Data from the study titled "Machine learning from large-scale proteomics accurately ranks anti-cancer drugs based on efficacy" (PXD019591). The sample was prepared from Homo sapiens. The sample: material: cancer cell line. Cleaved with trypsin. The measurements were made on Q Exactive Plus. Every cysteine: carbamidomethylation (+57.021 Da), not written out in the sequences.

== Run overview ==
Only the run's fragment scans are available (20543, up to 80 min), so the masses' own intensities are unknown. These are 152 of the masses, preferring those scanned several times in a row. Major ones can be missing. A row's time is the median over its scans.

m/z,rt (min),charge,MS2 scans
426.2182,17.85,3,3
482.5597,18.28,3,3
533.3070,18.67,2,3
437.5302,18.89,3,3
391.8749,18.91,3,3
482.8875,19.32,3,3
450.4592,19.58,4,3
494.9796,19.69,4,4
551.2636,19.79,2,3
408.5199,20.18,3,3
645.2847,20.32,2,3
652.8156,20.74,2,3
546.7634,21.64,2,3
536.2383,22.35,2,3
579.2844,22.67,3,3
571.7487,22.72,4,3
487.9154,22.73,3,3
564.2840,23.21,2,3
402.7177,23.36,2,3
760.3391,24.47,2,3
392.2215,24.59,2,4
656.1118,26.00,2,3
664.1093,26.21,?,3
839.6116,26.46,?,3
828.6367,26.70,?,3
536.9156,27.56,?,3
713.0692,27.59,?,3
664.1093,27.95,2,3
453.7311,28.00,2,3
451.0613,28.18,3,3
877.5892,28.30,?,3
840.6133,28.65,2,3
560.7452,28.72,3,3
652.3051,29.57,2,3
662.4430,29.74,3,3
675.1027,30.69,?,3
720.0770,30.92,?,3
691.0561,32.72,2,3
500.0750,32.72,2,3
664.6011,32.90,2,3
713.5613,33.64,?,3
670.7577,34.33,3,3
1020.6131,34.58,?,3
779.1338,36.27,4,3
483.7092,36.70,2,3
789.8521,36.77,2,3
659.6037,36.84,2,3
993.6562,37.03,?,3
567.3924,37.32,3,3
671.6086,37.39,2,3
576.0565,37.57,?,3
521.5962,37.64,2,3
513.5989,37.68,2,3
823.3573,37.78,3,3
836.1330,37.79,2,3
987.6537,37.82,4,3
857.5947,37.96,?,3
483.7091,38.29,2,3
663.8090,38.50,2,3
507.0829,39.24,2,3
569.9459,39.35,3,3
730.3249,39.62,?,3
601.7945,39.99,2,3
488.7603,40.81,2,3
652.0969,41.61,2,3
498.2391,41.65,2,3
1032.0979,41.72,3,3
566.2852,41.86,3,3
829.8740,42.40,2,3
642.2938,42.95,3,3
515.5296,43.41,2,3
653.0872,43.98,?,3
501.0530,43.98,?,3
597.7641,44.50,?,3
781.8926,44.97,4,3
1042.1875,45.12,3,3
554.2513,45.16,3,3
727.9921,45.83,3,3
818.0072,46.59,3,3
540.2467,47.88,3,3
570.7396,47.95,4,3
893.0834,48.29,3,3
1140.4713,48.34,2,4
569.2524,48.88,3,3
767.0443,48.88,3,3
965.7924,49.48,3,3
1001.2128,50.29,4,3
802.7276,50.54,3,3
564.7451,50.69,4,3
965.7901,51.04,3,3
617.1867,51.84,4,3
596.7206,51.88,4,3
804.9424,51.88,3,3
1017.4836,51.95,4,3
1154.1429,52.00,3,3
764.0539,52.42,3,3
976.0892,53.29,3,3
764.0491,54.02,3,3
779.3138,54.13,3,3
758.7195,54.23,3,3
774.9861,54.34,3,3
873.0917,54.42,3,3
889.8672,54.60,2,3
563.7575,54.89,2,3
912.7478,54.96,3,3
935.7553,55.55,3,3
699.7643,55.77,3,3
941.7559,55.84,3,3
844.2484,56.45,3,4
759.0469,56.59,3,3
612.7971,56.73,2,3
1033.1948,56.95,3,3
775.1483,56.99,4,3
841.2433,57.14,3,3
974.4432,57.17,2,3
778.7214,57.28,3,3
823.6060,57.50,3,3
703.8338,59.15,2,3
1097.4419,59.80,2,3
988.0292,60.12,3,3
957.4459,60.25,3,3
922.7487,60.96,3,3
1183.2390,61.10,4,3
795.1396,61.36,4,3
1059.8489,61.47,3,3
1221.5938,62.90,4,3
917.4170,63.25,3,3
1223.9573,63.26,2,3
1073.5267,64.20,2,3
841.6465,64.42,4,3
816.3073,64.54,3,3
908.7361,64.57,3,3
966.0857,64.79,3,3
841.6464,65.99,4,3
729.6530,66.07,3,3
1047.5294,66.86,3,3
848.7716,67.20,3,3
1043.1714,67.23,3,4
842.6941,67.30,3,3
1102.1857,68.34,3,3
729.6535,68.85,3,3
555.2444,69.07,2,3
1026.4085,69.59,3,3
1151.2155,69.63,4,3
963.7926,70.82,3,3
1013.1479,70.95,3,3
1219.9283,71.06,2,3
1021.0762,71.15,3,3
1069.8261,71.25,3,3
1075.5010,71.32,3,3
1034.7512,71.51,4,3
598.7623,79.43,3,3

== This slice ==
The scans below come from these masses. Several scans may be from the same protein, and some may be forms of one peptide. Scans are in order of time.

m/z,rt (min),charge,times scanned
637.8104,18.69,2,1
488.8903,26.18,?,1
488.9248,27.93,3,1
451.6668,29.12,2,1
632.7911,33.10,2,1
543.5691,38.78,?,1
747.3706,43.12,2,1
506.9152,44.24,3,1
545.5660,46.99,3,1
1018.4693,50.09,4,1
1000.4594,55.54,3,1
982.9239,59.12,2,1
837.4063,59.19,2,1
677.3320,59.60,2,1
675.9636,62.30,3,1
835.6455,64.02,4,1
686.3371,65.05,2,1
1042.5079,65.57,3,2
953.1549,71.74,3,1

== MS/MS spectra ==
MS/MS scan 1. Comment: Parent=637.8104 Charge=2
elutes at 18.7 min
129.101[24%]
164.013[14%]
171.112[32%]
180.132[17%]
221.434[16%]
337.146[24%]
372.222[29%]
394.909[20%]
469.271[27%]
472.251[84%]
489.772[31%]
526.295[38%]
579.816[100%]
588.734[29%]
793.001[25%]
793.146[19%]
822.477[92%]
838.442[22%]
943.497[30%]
What each peak is: 372.22 [y3 +PQK]; 469.27 [y4 +P]; 526.30 [y5 +G]; 822.48 [y8 +PAK]; 129.10 [y1-18]; 489.77 [y10-98(2+)]; 171.11 [a2]
Candidate: PTSS[+79.9663]PAKGPPQK (70%) or PTS[+79.9663]SPAKGPPQK (15%)
Same sequence; the site is what is uncertain.
Protein: Treacle protein (TCOF1, Q13428)

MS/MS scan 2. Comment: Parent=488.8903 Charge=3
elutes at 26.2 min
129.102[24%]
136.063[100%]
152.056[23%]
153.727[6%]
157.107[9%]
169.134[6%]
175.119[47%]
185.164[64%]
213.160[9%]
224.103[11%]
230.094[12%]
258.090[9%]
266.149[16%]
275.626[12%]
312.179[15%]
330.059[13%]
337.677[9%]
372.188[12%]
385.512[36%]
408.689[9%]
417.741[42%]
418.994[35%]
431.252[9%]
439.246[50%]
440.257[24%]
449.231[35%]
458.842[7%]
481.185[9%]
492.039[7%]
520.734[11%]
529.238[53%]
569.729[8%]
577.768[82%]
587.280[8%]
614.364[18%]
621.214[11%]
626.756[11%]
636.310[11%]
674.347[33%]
What each peak is: 175.12 [y1 +R]; 312.18 [y2 +H]; 674.35 [y5 +PQH]; 337.68 [y5(2+)]; 626.76 [y10(2+)]; 213.16 [b2 +VL]; 157.11 [y1-18]; 372.19 [y6-98(2+)]; 529.24 [y9-98(2+)]; 577.77 [y10-98(2+)]; 185.16 [a2]; 230.09 [internal PC-28]; 258.09 [internal PC]
Candidate: VLPCGPS[+79.9663]PQHHR (99%)
Protein: FYVE, RhoGEF and PH domain-containing protein 1 (FGD1, P98174)

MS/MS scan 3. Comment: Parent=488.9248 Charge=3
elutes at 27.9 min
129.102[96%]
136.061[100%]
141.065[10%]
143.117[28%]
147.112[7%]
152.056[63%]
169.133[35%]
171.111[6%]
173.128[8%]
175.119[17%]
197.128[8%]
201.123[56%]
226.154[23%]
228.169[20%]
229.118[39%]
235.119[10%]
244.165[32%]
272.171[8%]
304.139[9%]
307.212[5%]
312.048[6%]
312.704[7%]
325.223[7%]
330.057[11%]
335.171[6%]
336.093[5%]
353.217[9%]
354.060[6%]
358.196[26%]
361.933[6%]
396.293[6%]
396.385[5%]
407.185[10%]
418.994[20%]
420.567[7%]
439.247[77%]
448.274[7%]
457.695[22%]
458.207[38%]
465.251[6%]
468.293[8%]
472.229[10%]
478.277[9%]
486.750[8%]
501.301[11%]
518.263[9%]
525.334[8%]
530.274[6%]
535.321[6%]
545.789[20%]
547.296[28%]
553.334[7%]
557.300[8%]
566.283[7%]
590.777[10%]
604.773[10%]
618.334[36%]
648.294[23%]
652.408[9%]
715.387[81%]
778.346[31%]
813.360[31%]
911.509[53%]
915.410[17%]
What each peak is: 147.11 [y1 +K]; 244.17 [y2 +P]; 478.28 [y4 +PH]; 813.36 [y7 +PAS[+79.9663]]; 407.19 [y7(2+)]; 229.12 [b2 +VE]; 553.33 [b5 +VKP]; 652.41 [b6 +V]; 129.10 [y1-18]; 226.15 [y2-18]; 547.30 [y5-98]; 618.33 [y6-98]; 715.39 [y7-98]; 358.20 [y7-98(2+)]; 911.51 [y9-98]; 535.32 [b5-18]; 201.12 [a2]; 325.22 [internal VKP]; 336.09 [internal PAS[+79.9663]]
Candidate: VEVKPVPAS[+79.9663]PHPK (99%)
Protein: Peroxisome proliferator-activated receptor gamma coactivator-related protein 1 (PPRC1, Q5VV67)

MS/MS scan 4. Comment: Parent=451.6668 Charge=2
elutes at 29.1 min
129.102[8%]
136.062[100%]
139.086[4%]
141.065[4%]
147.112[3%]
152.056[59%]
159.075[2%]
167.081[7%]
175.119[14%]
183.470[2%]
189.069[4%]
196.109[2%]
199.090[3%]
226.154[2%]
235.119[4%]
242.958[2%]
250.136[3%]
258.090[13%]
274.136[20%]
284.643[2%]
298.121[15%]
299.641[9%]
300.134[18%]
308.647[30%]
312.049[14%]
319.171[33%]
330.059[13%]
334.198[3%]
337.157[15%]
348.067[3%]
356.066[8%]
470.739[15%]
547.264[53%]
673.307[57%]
What each peak is: 175.12 [y1 +R]; 319.17 [y3 +GS]; 547.26 [y5 +PM]; 274.14 [y5(2+)]; 189.07 [b2 +MG]; 356.07 [b3 +S[+79.9663]]; 308.65 [y6-98(2+)]; 673.31 [y7-98]; 337.16 [y7-98(2+)]; 258.09 [b3-98]
Candidate: MGS[+79.9663]PMGSR (99%)
Protein: Paraspeckle component 1 (PSPC1, Q8WXF1)

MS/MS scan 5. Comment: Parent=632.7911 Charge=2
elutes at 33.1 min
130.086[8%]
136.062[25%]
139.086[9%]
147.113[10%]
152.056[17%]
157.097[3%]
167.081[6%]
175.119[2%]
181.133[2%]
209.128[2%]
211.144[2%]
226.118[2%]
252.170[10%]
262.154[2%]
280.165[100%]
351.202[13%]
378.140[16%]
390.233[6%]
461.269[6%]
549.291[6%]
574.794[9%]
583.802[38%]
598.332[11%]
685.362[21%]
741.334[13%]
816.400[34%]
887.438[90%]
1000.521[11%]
What each peak is: 147.11 [y1 +K]; 390.23 [y4 +SGV]; 461.27 [y5 +A]; 598.33 [y6 +H]; 685.36 [y7 +S]; 816.40 [y8 +M]; 887.44 [y9 +A]; 1000.52 [y10 +L]; 549.29 [y11(2+) +P]; 378.14 [b3 +S[+79.9663]PL]; 130.09 [y1-17]; 167.08 [b2-98]; 280.17 [b3-98]; 351.20 [b4-98]; 583.80 [parent-98(2+)]; 157.10 [internal GV]; 211.14 [internal PL]
Candidate: S[+79.9663]PLAMSHASGVK (99%)
Protein: Lysine-rich nucleolar protein 1 (KNOP1, Q1ED39)

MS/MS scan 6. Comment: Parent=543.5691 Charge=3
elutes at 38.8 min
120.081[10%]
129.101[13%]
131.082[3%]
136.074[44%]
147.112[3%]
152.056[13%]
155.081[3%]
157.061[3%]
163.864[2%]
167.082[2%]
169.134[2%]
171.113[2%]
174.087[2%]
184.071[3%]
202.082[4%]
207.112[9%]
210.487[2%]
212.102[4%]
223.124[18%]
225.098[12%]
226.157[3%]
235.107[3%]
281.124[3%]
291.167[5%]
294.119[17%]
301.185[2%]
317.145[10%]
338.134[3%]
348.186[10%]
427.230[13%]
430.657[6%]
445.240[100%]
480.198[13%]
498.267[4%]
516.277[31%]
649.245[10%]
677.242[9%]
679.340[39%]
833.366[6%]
What each peak is: 147.11 [y1 +K]; 131.08 [y2(2+) +N]; 348.19 [y3 +S]; 445.24 [y4 +P]; 223.12 [y4(2+)]; 129.10 [y1-18]; 427.23 [y4-18]
Candidate: KCVS[+79.9663]CQNLNPSNK (90%)
Protein: E3 SUMO-protein ligase RanBP2 (RANBP2, P49792)

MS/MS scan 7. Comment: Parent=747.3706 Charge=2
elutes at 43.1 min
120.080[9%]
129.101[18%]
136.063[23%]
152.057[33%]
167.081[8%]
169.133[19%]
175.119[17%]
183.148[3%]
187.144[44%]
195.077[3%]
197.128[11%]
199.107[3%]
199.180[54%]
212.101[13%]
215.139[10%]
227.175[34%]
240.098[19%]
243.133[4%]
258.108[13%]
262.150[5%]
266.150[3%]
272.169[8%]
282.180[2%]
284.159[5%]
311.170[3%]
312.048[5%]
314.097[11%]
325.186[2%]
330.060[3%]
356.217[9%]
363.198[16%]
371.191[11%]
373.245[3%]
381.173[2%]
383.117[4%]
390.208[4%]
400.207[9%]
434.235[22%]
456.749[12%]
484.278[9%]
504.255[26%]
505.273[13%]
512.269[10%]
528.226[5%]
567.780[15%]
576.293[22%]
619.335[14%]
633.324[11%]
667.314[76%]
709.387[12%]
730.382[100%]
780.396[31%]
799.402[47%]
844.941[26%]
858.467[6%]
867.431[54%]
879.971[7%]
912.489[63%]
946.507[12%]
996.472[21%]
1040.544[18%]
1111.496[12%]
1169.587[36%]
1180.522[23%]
What each peak is: 175.12 [y1 +R]; 262.15 [y2 +S]; 363.20 [y3 +T]; 434.24 [y4 +A]; 505.27 [y5 +A]; 633.32 [y6 +Q]; 730.38 [y7 +P]; 227.18 [b2 +II]; 356.22 [b3 +E]; 484.28 [b4 +Q]; 799.40 [y8-98]; 400.21 [y8-98(2+)]; 912.49 [y9-98]; 456.75 [y9-98(2+)]; 1040.54 [y10-98]; 1169.59 [y11-98]; 199.18 [a2]; 215.14 [internal IE-28]; 240.10 [internal EQ-18]; 243.13 [internal IE]; 258.11 [internal EQ]; 371.19 [internal IEQ]
Candidate: IIEQLS[+79.9663]PQAATSR (99%)
Protein: DNA excision repair protein ERCC-6 (ERCC6, Q03468)

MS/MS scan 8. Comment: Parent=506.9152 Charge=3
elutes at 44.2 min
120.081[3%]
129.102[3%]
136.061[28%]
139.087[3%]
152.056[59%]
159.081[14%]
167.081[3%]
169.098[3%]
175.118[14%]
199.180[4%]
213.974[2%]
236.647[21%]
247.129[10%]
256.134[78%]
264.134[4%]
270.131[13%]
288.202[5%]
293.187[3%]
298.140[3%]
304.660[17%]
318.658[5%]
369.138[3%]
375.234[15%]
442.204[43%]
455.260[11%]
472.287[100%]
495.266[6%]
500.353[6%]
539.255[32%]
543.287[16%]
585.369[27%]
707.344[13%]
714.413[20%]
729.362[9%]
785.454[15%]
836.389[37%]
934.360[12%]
What each peak is: 175.12 [y1 +R]; 288.20 [y2 +L]; 375.23 [y3 +S]; 472.29 [y4 +P]; 236.65 [y4(2+)]; 585.37 [y5 +L]; 293.19 [y5(2+)]; 714.41 [y6 +E]; 785.45 [y7 +A]; 934.36 [b8]; 455.26 [y4-17]; 442.20 [b4-98]; 539.26 [b5-98]; 270.13 [b5-98(2+)]; 318.66 [b6-98(2+)]; 707.34 [b7-98]; 836.39 [b8-98]; 169.10 [internal PA]; 298.14 [internal PAE]
Candidate: RSES[+79.9663]PPAELPSLR (90%) or RS[+79.9663]ESPPAELPSLR (10%)
Same sequence; the site is what is uncertain.
Protein: E3 ubiquitin-protein ligase TRIP12 (TRIP12, Q14669)

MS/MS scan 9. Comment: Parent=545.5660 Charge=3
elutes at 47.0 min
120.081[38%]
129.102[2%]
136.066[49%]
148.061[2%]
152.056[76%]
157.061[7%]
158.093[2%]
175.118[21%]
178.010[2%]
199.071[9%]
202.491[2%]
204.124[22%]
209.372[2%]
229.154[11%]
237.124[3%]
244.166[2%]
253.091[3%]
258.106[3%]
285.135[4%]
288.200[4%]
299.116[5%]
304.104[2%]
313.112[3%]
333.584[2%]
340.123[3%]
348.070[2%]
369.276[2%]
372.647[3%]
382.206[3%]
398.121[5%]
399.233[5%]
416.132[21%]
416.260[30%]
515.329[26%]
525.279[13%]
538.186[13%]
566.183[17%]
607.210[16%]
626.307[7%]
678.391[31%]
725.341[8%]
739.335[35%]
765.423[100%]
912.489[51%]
What each peak is: 175.12 [y1 +R]; 288.20 [y2 +L]; 416.26 [y3 +Q]; 515.33 [y4 +V]; 678.39 [y5 +Y]; 765.42 [y6 +S]; 912.49 [y7 +F]; 525.28 [y8(2+) +H]; 626.31 [y10(2+) +SD]; 158.09 [y1-17]; 399.23 [y3-17]; 725.34 [y12-98(2+)]; 157.06 [b2-98]; 313.11 [b6-98(2+)]; 253.09 [internal DH]; 285.14 [internal HF]; 340.12 [internal SDH]; 120.08 [imm. F]
Candidate: SS[+79.9663]ESDHFSYVQLR (90%) or S[+79.9663]SESDHFSYVQLR (5%)
Same sequence; the site is what is uncertain.
Protein: Calmin (CLMN, Q96JQ2)

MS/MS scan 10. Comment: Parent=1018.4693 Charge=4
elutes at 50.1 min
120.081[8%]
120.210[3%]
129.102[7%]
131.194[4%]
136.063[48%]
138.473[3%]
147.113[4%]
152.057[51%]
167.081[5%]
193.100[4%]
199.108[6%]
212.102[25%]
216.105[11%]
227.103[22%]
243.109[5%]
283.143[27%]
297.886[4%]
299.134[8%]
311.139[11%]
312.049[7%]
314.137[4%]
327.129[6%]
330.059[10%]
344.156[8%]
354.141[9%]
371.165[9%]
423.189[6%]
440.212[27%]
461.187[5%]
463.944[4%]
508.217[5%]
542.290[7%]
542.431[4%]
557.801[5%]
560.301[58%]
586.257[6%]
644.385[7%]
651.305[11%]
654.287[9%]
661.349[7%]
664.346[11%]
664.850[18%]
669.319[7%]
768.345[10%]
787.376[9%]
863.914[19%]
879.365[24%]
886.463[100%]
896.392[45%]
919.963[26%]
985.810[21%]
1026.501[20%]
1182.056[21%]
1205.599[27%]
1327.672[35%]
What each peak is: 147.11 [y1 +K]; 560.30 [y5]; 661.35 [y6 +T]; 886.46 [y8 +PQ]; 1327.67 [y12]; 664.35 [y12(2+)]; 1182.06 [y21(2+)]; 311.14 [b2 +FY]; 654.29 [b5 +SQQ]; 768.35 [b6 +N]; 896.39 [b7 +Q]; 129.10 [y1-18]; 542.29 [y5-18]; 919.96 [y17-98(2+)]; 508.22 [b4-18]; 879.37 [b7-17]; 283.14 [a2]; 199.11 [internal TP]; 212.10 [internal PN]; 227.10 [internal PE]; 243.11 [internal QN]; 314.14 [internal PES]; 344.16 [internal SQQ]; 371.17 [internal QQN]; 440.21 [internal PNLD]; 669.32 [internal PNLDTQ]; 120.08 [imm. F]
Candidate: FYSQQNQPNLDTQSGPESLLNSQS[+79.9663]PESKPQTPSQTK (70%) or FYSQQNQPNLDTQSGPESLLNS[+79.9663]QSPESKPQTPSQTK (15%)
Same sequence; the site is what is uncertain.
Protein: Zinc finger MYM-type protein 3 (ZMYM3, Q14202)

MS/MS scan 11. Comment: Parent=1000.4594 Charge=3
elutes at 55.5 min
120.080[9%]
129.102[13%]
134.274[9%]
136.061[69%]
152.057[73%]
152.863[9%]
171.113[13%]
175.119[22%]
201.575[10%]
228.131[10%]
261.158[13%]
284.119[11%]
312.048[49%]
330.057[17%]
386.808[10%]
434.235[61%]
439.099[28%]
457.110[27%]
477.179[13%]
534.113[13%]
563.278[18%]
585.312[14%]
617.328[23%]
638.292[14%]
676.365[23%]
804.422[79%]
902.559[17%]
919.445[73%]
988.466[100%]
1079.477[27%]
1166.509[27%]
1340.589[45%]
What each peak is: 175.12 [y1 +R]; 434.24 [y4 +STA]; 563.28 [y5 +E]; 676.37 [y6 +L]; 804.42 [y8 +GA]; 919.45 [y9 +N[+0.9840]]; 1079.48 [y10 +C]; 1166.51 [y11 +S]; 1340.59 [y13 +SS]; 171.11 [b2 +VA]; 228.13 [b3 +G]; 585.31 [b6-18]; 261.16 [internal IF]; 120.08 [imm. F]
Candidate: VAGDIFLVEGTNNNSQSSSCN[+0.9840]GALESTAR (90%)
Protein: Calmin (CLMN, Q96JQ2)

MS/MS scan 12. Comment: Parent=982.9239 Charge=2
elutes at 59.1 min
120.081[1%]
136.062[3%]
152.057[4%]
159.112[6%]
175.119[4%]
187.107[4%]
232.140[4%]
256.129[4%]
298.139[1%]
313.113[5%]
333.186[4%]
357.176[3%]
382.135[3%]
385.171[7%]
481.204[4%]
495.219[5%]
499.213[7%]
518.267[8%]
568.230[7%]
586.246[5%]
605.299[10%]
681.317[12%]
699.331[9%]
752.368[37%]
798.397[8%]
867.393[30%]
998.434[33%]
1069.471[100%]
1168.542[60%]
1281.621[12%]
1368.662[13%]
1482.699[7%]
What each peak is: 175.12 [y1 +R]; 232.14 [y2 +G]; 333.19 [y3 +T]; 518.27 [y5 +GQ]; 605.30 [y6 +S]; 752.37 [y7 +F]; 867.39 [y8 +D]; 998.43 [y9 +M]; 1069.47 [y10 +A]; 1168.54 [y11 +V]; 1281.62 [y12 +L]; 1368.66 [y13 +S]; 1482.70 [y14 +N]; 187.11 [b2 +SV]; 256.13 [b3-98]; 385.17 [b4-98]; 499.21 [b5-98]; 586.25 [b6-98]; 699.33 [b7-98]; 798.40 [b8-98]; 159.11 [a2]; 120.08 [imm. F]
Candidate: SVS[+79.9663]ENSLVAMDFSGQTGR (95%)
Protein: Growth factor receptor-bound protein 10 (GRB10, Q13322)

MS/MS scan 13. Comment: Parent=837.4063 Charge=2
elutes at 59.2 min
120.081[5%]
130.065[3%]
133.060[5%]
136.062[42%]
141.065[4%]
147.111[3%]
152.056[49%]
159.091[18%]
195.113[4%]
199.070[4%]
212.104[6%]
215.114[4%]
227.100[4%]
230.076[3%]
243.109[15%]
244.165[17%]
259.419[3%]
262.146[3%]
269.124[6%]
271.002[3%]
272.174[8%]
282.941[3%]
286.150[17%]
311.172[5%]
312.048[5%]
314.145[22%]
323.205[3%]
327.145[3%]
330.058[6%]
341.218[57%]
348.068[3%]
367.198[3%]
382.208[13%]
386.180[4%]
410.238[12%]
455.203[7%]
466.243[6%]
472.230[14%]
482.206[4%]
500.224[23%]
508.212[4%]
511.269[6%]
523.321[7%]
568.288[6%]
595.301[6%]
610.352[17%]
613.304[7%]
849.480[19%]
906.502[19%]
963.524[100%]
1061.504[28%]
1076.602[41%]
What each peak is: 147.11 [y1 +K]; 244.17 [y2 +P]; 341.22 [y3 +P]; 508.21 [y4 +S[+79.9663]]; 1061.50 [y11]; 243.11 [b4]; 314.15 [b5 +A]; 500.22 [b6 +W]; 613.30 [b7 +L]; 323.21 [y3-18]; 410.24 [y4-98]; 523.32 [y5-98]; 610.35 [y6-98]; 849.48 [y9-98]; 906.50 [y10-98]; 963.52 [y11-98]; 1076.60 [y12-98]; 482.21 [b6-18]; 595.30 [b7-18]; 215.11 [a4]; 286.15 [a5]; 472.23 [a6]; 195.11 [internal PP]; 212.10 [internal GGP]; 386.18 [internal AGAW]; 159.09 [imm. W]
Candidate: GGAGAWLGGPAASLS[+79.9663]PPK (99%)
Protein: snRNA-activating protein complex subunit 4 (SNAPC4, Q5SXM2)

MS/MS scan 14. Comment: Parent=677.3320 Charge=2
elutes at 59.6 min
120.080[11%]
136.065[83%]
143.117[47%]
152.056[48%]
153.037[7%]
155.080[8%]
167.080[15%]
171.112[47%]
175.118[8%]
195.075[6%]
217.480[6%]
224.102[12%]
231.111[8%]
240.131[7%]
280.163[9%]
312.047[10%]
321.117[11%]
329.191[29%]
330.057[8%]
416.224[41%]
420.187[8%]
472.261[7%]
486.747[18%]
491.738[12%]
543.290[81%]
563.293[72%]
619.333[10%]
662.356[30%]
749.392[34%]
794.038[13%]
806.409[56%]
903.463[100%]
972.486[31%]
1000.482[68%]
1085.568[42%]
What each peak is: 175.12 [y1 +R]; 329.19 [y3 +PG]; 416.22 [y4 +S]; 563.29 [y5 +F]; 662.36 [y6 +V]; 749.39 [y7 +S]; 806.41 [y8 +G]; 903.46 [y9 +P]; 171.11 [b2 +AV]; 972.49 [y10-98]; 486.75 [y10-98(2+)]; 1085.57 [y11-98]; 543.29 [y11-98(2+)]; 143.12 [a2]; 155.08 [internal PG]; 120.08 [imm. F]
Candidate: AVLS[+79.9663]PGSVFSPGR (99%)
Protein: Inositol-trisphosphate 3-kinase B (ITPKB, P27987)

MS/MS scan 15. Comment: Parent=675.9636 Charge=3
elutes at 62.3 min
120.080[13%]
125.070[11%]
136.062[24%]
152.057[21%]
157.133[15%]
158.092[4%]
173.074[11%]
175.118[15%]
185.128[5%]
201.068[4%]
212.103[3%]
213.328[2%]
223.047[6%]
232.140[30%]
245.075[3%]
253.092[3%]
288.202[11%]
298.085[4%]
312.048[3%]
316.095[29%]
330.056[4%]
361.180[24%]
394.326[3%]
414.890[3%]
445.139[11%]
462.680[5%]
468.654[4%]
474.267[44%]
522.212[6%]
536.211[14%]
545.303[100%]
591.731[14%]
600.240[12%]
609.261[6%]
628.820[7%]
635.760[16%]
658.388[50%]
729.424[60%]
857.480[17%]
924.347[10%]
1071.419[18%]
What each peak is: 175.12 [y1 +R]; 232.14 [y2 +G]; 361.18 [y3 +E]; 474.27 [y4 +L]; 545.30 [y5 +A]; 658.39 [y6 +L]; 729.42 [y7 +A]; 857.48 [y8 +Q]; 628.82 [y11(2+) +HDF]; 158.09 [y1-17]; 201.07 [b2-98]; 316.10 [b3-98]; 445.14 [b4-98]; 924.35 [b8-98]; 462.68 [b8-98(2+)]; 1071.42 [b9-98]; 536.21 [b9-98(2+)]; 600.24 [b10-98(2+)]; 635.76 [b11-98(2+)]; 157.13 [internal AL-28]; 185.13 [internal AL]; 245.08 [internal DE]; 253.09 [internal HD]; 120.08 [imm. F]
Candidate: S[+79.9663]MDELNHDFQALALEGR (99%)
Protein: Pumilio homolog 1 (PUM1, Q14671)

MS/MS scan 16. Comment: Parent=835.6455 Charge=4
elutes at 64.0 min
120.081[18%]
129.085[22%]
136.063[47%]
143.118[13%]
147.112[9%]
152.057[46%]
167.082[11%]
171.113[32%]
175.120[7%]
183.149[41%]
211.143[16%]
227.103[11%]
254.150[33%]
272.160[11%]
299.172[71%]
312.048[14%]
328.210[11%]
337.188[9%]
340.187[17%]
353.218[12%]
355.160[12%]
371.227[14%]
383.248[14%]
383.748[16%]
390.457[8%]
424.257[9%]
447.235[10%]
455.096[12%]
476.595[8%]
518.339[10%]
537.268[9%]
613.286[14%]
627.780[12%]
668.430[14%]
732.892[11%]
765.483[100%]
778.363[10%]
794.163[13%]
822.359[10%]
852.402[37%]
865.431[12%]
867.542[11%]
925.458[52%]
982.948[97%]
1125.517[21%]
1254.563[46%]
What each peak is: 147.11 [y1 +K]; 447.24 [y3 +HY]; 852.40 [y6 +NYQ]; 1125.52 [y8 +CL]; 1254.56 [y9 +E]; 627.78 [y9(2+)]; 171.11 [b2 +GL]; 299.17 [b3 +Q]; 143.12 [a2]; 340.19 [internal PLE]; 613.29 [internal PLESDA]
Candidate: GLQLPS[+79.9663]PTATSQLPLESDAVECLNYQHYK (60%) or GLQLPSPTATS[+79.9663]QLPLESDAVECLNYQHYK (10%) or GLQLPSPTATSQLPLES[+79.9663]DAVECLNYQHYK (10%) or GLQLPSPT[+79.9663]ATSQLPLESDAVECLNYQHYK (5%)
Same sequence; the site is what is uncertain.
Protein: Heterogeneous nuclear ribonucleoprotein K (HNRNPK, P61978)

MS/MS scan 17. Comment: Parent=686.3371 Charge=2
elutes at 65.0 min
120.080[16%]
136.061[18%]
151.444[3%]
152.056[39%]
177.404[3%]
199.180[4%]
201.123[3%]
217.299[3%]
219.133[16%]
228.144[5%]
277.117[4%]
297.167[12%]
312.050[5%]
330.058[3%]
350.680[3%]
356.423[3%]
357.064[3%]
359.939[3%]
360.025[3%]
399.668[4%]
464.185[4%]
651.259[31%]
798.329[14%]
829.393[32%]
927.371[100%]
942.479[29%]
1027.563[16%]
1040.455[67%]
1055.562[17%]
What each peak is: 219.13 [y2 +LS]; 228.14 [b2 +RA]; 651.26 [b6]; 798.33 [b7 +F]; 399.67 [b7(2+)]; 927.37 [b8 +E]; 464.19 [b8(2+)]; 1040.46 [b9 +L]; 201.12 [y2-18]; 297.17 [b3-98]; 350.68 [b7-98(2+)]; 829.39 [b8-98]; 942.48 [b9-98]; 1055.56 [b10-98]; 277.12 [internal FE]; 120.08 [imm. F]
Candidate: RAS[+79.9663]GQAFELILS (99%)
Protein: Stathmin (STMN1, P16949)

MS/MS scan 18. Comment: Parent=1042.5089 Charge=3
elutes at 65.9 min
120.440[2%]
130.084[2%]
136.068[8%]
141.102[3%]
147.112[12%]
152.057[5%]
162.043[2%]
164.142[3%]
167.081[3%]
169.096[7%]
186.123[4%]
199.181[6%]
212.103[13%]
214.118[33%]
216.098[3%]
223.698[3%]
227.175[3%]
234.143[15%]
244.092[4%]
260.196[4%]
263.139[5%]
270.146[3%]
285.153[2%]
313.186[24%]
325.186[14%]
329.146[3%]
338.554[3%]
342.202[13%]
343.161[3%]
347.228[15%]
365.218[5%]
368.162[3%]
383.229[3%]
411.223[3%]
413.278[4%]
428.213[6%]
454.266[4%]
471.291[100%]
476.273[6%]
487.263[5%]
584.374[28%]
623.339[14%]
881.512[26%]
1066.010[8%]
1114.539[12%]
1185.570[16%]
What each peak is: 147.11 [y1 +K]; 234.14 [y2 +S]; 347.23 [y3 +L]; 329.15 [y5(2+) +ET[+79.9663]]; 428.21 [y7(2+) +VV]; 1185.57 [b19(2+)]; 130.08 [y1-17]
Candidate: EIS[+79.9663]SMEKLHHPNIIRLYEVVET[+79.9663]LSK (20%) or EISS[+79.9663]MEKLHHPNIIRLYEVVET[+79.9663]LSK (20%) or EISSMEKLHHPNIIRLY[+79.9663]EVVET[+79.9663]LSK (5%)
Same sequence; the site is what is uncertain.
Protein: Serine/threonine-protein kinase NIM1 (NIM1K, Q8IY84), if the peptide is right

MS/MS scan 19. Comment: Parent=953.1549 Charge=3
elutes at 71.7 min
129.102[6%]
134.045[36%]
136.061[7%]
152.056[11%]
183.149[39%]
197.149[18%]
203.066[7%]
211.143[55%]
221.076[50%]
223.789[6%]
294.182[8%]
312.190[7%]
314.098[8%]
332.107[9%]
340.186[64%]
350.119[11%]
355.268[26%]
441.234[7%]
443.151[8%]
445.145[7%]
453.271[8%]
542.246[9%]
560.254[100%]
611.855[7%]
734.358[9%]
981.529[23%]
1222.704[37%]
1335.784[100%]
What each peak is: 134.05 [y1 +D]; 221.08 [y2 +S]; 350.12 [y3 +E]; 560.25 [y5 +PL]; 355.27 [b3 +KII]; 1222.70 [b11]; 611.86 [b11(2+)]; 1335.78 [b12 +L]; 203.07 [y2-18]; 332.11 [y3-18]; 542.25 [y5-18]; 183.15 [internal IP-28]; 211.14 [internal IP]; 294.18 [internal IPT-18]; 312.19 [internal IPT]; 340.19 [internal PLE]; 441.23 [internal PTLE]; 453.27 [internal LPLE]
Candidate: KIIPTLEEGLQLPS[+79.9663]PTATSQLPLESD (55%) or KIIPTLEEGLQLPSPTATS[+79.9663]QLPLESD (20%) or KIIPTLEEGLQLPSPTAT[+79.9663]SQLPLESD (10%) or KIIPTLEEGLQLPSPT[+79.9663]ATSQLPLESD (5%)
Same sequence; the site is what is uncertain.
Protein: Heterogeneous nuclear ribonucleoprotein K (HNRNPK, P61978)

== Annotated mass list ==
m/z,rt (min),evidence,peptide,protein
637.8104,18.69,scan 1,PTSS[+79.9663]PAKGPPQK (site uncertain),TCOF1
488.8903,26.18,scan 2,VLPCGPS[+79.9663]PQHHR,FGD1
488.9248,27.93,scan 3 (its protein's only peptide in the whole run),VEVKPVPAS[+79.9663]PHPK,PPRC1 (rests on one peptide)
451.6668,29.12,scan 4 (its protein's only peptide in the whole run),MGS[+79.9663]PMGSR,PSPC1 (rests on one peptide)
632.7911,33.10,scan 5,S[+79.9663]PLAMSHASGVK,KNOP1
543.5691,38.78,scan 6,KCVS[+79.9663]CQNLNPSNK,RANBP2
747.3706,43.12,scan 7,IIEQLS[+79.9663]PQAATSR,ERCC6
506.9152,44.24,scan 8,RSES[+79.9663]PPAELPSLR (site uncertain),TRIP12
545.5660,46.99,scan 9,SS[+79.9663]ESDHFSYVQLR (site uncertain),CLMN
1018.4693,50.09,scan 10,FYSQQNQPNLDTQSGPESLLNSQS[+79.9663]PESKPQTPSQTK (site uncertain),ZMYM3
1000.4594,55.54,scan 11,VAGDIFLVEGTNNNSQSSSCN[+0.9840]GALESTAR,CLMN
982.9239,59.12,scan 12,SVS[+79.9663]ENSLVAMDFSGQTGR,GRB10
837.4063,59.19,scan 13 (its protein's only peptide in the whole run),GGAGAWLGGPAASLS[+79.9663]PPK,SNAPC4 (rests on one peptide)
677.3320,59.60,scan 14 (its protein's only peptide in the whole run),AVLS[+79.9663]PGSVFSPGR,ITPKB (rests on one peptide)
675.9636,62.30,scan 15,S[+79.9663]MDELNHDFQALALEGR,PUM1
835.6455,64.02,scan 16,GLQLPS[+79.9663]PTATSQLPLESDAVECLNYQHYK (site uncertain),HNRNPK
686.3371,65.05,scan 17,RAS[+79.9663]GQAFELILS,STMN1
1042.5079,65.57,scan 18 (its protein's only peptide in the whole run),EIS[+79.9663]SMEKLHHPNIIRLYEVVET[+79.9663]LSK (only a guess),"NIM1K, if the peptide is right (rests on one peptide)"
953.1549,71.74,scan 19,KIIPTLEEGLQLPS[+79.9663]PTATSQLPLESD (site uncertain),HNRNPK

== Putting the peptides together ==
- Scans 9 and 11: 2 peptides of Calmin (CLMN, Q96JQ2). These scans cover residues 489-517 and 920-932 of its 1002 residues.
- Scans 16 and 19: 2 peptides of Heterogeneous nuclear ribonucleoprotein K (HNRNPK, P61978). These scans cover residues 103-139 of its 463 residues.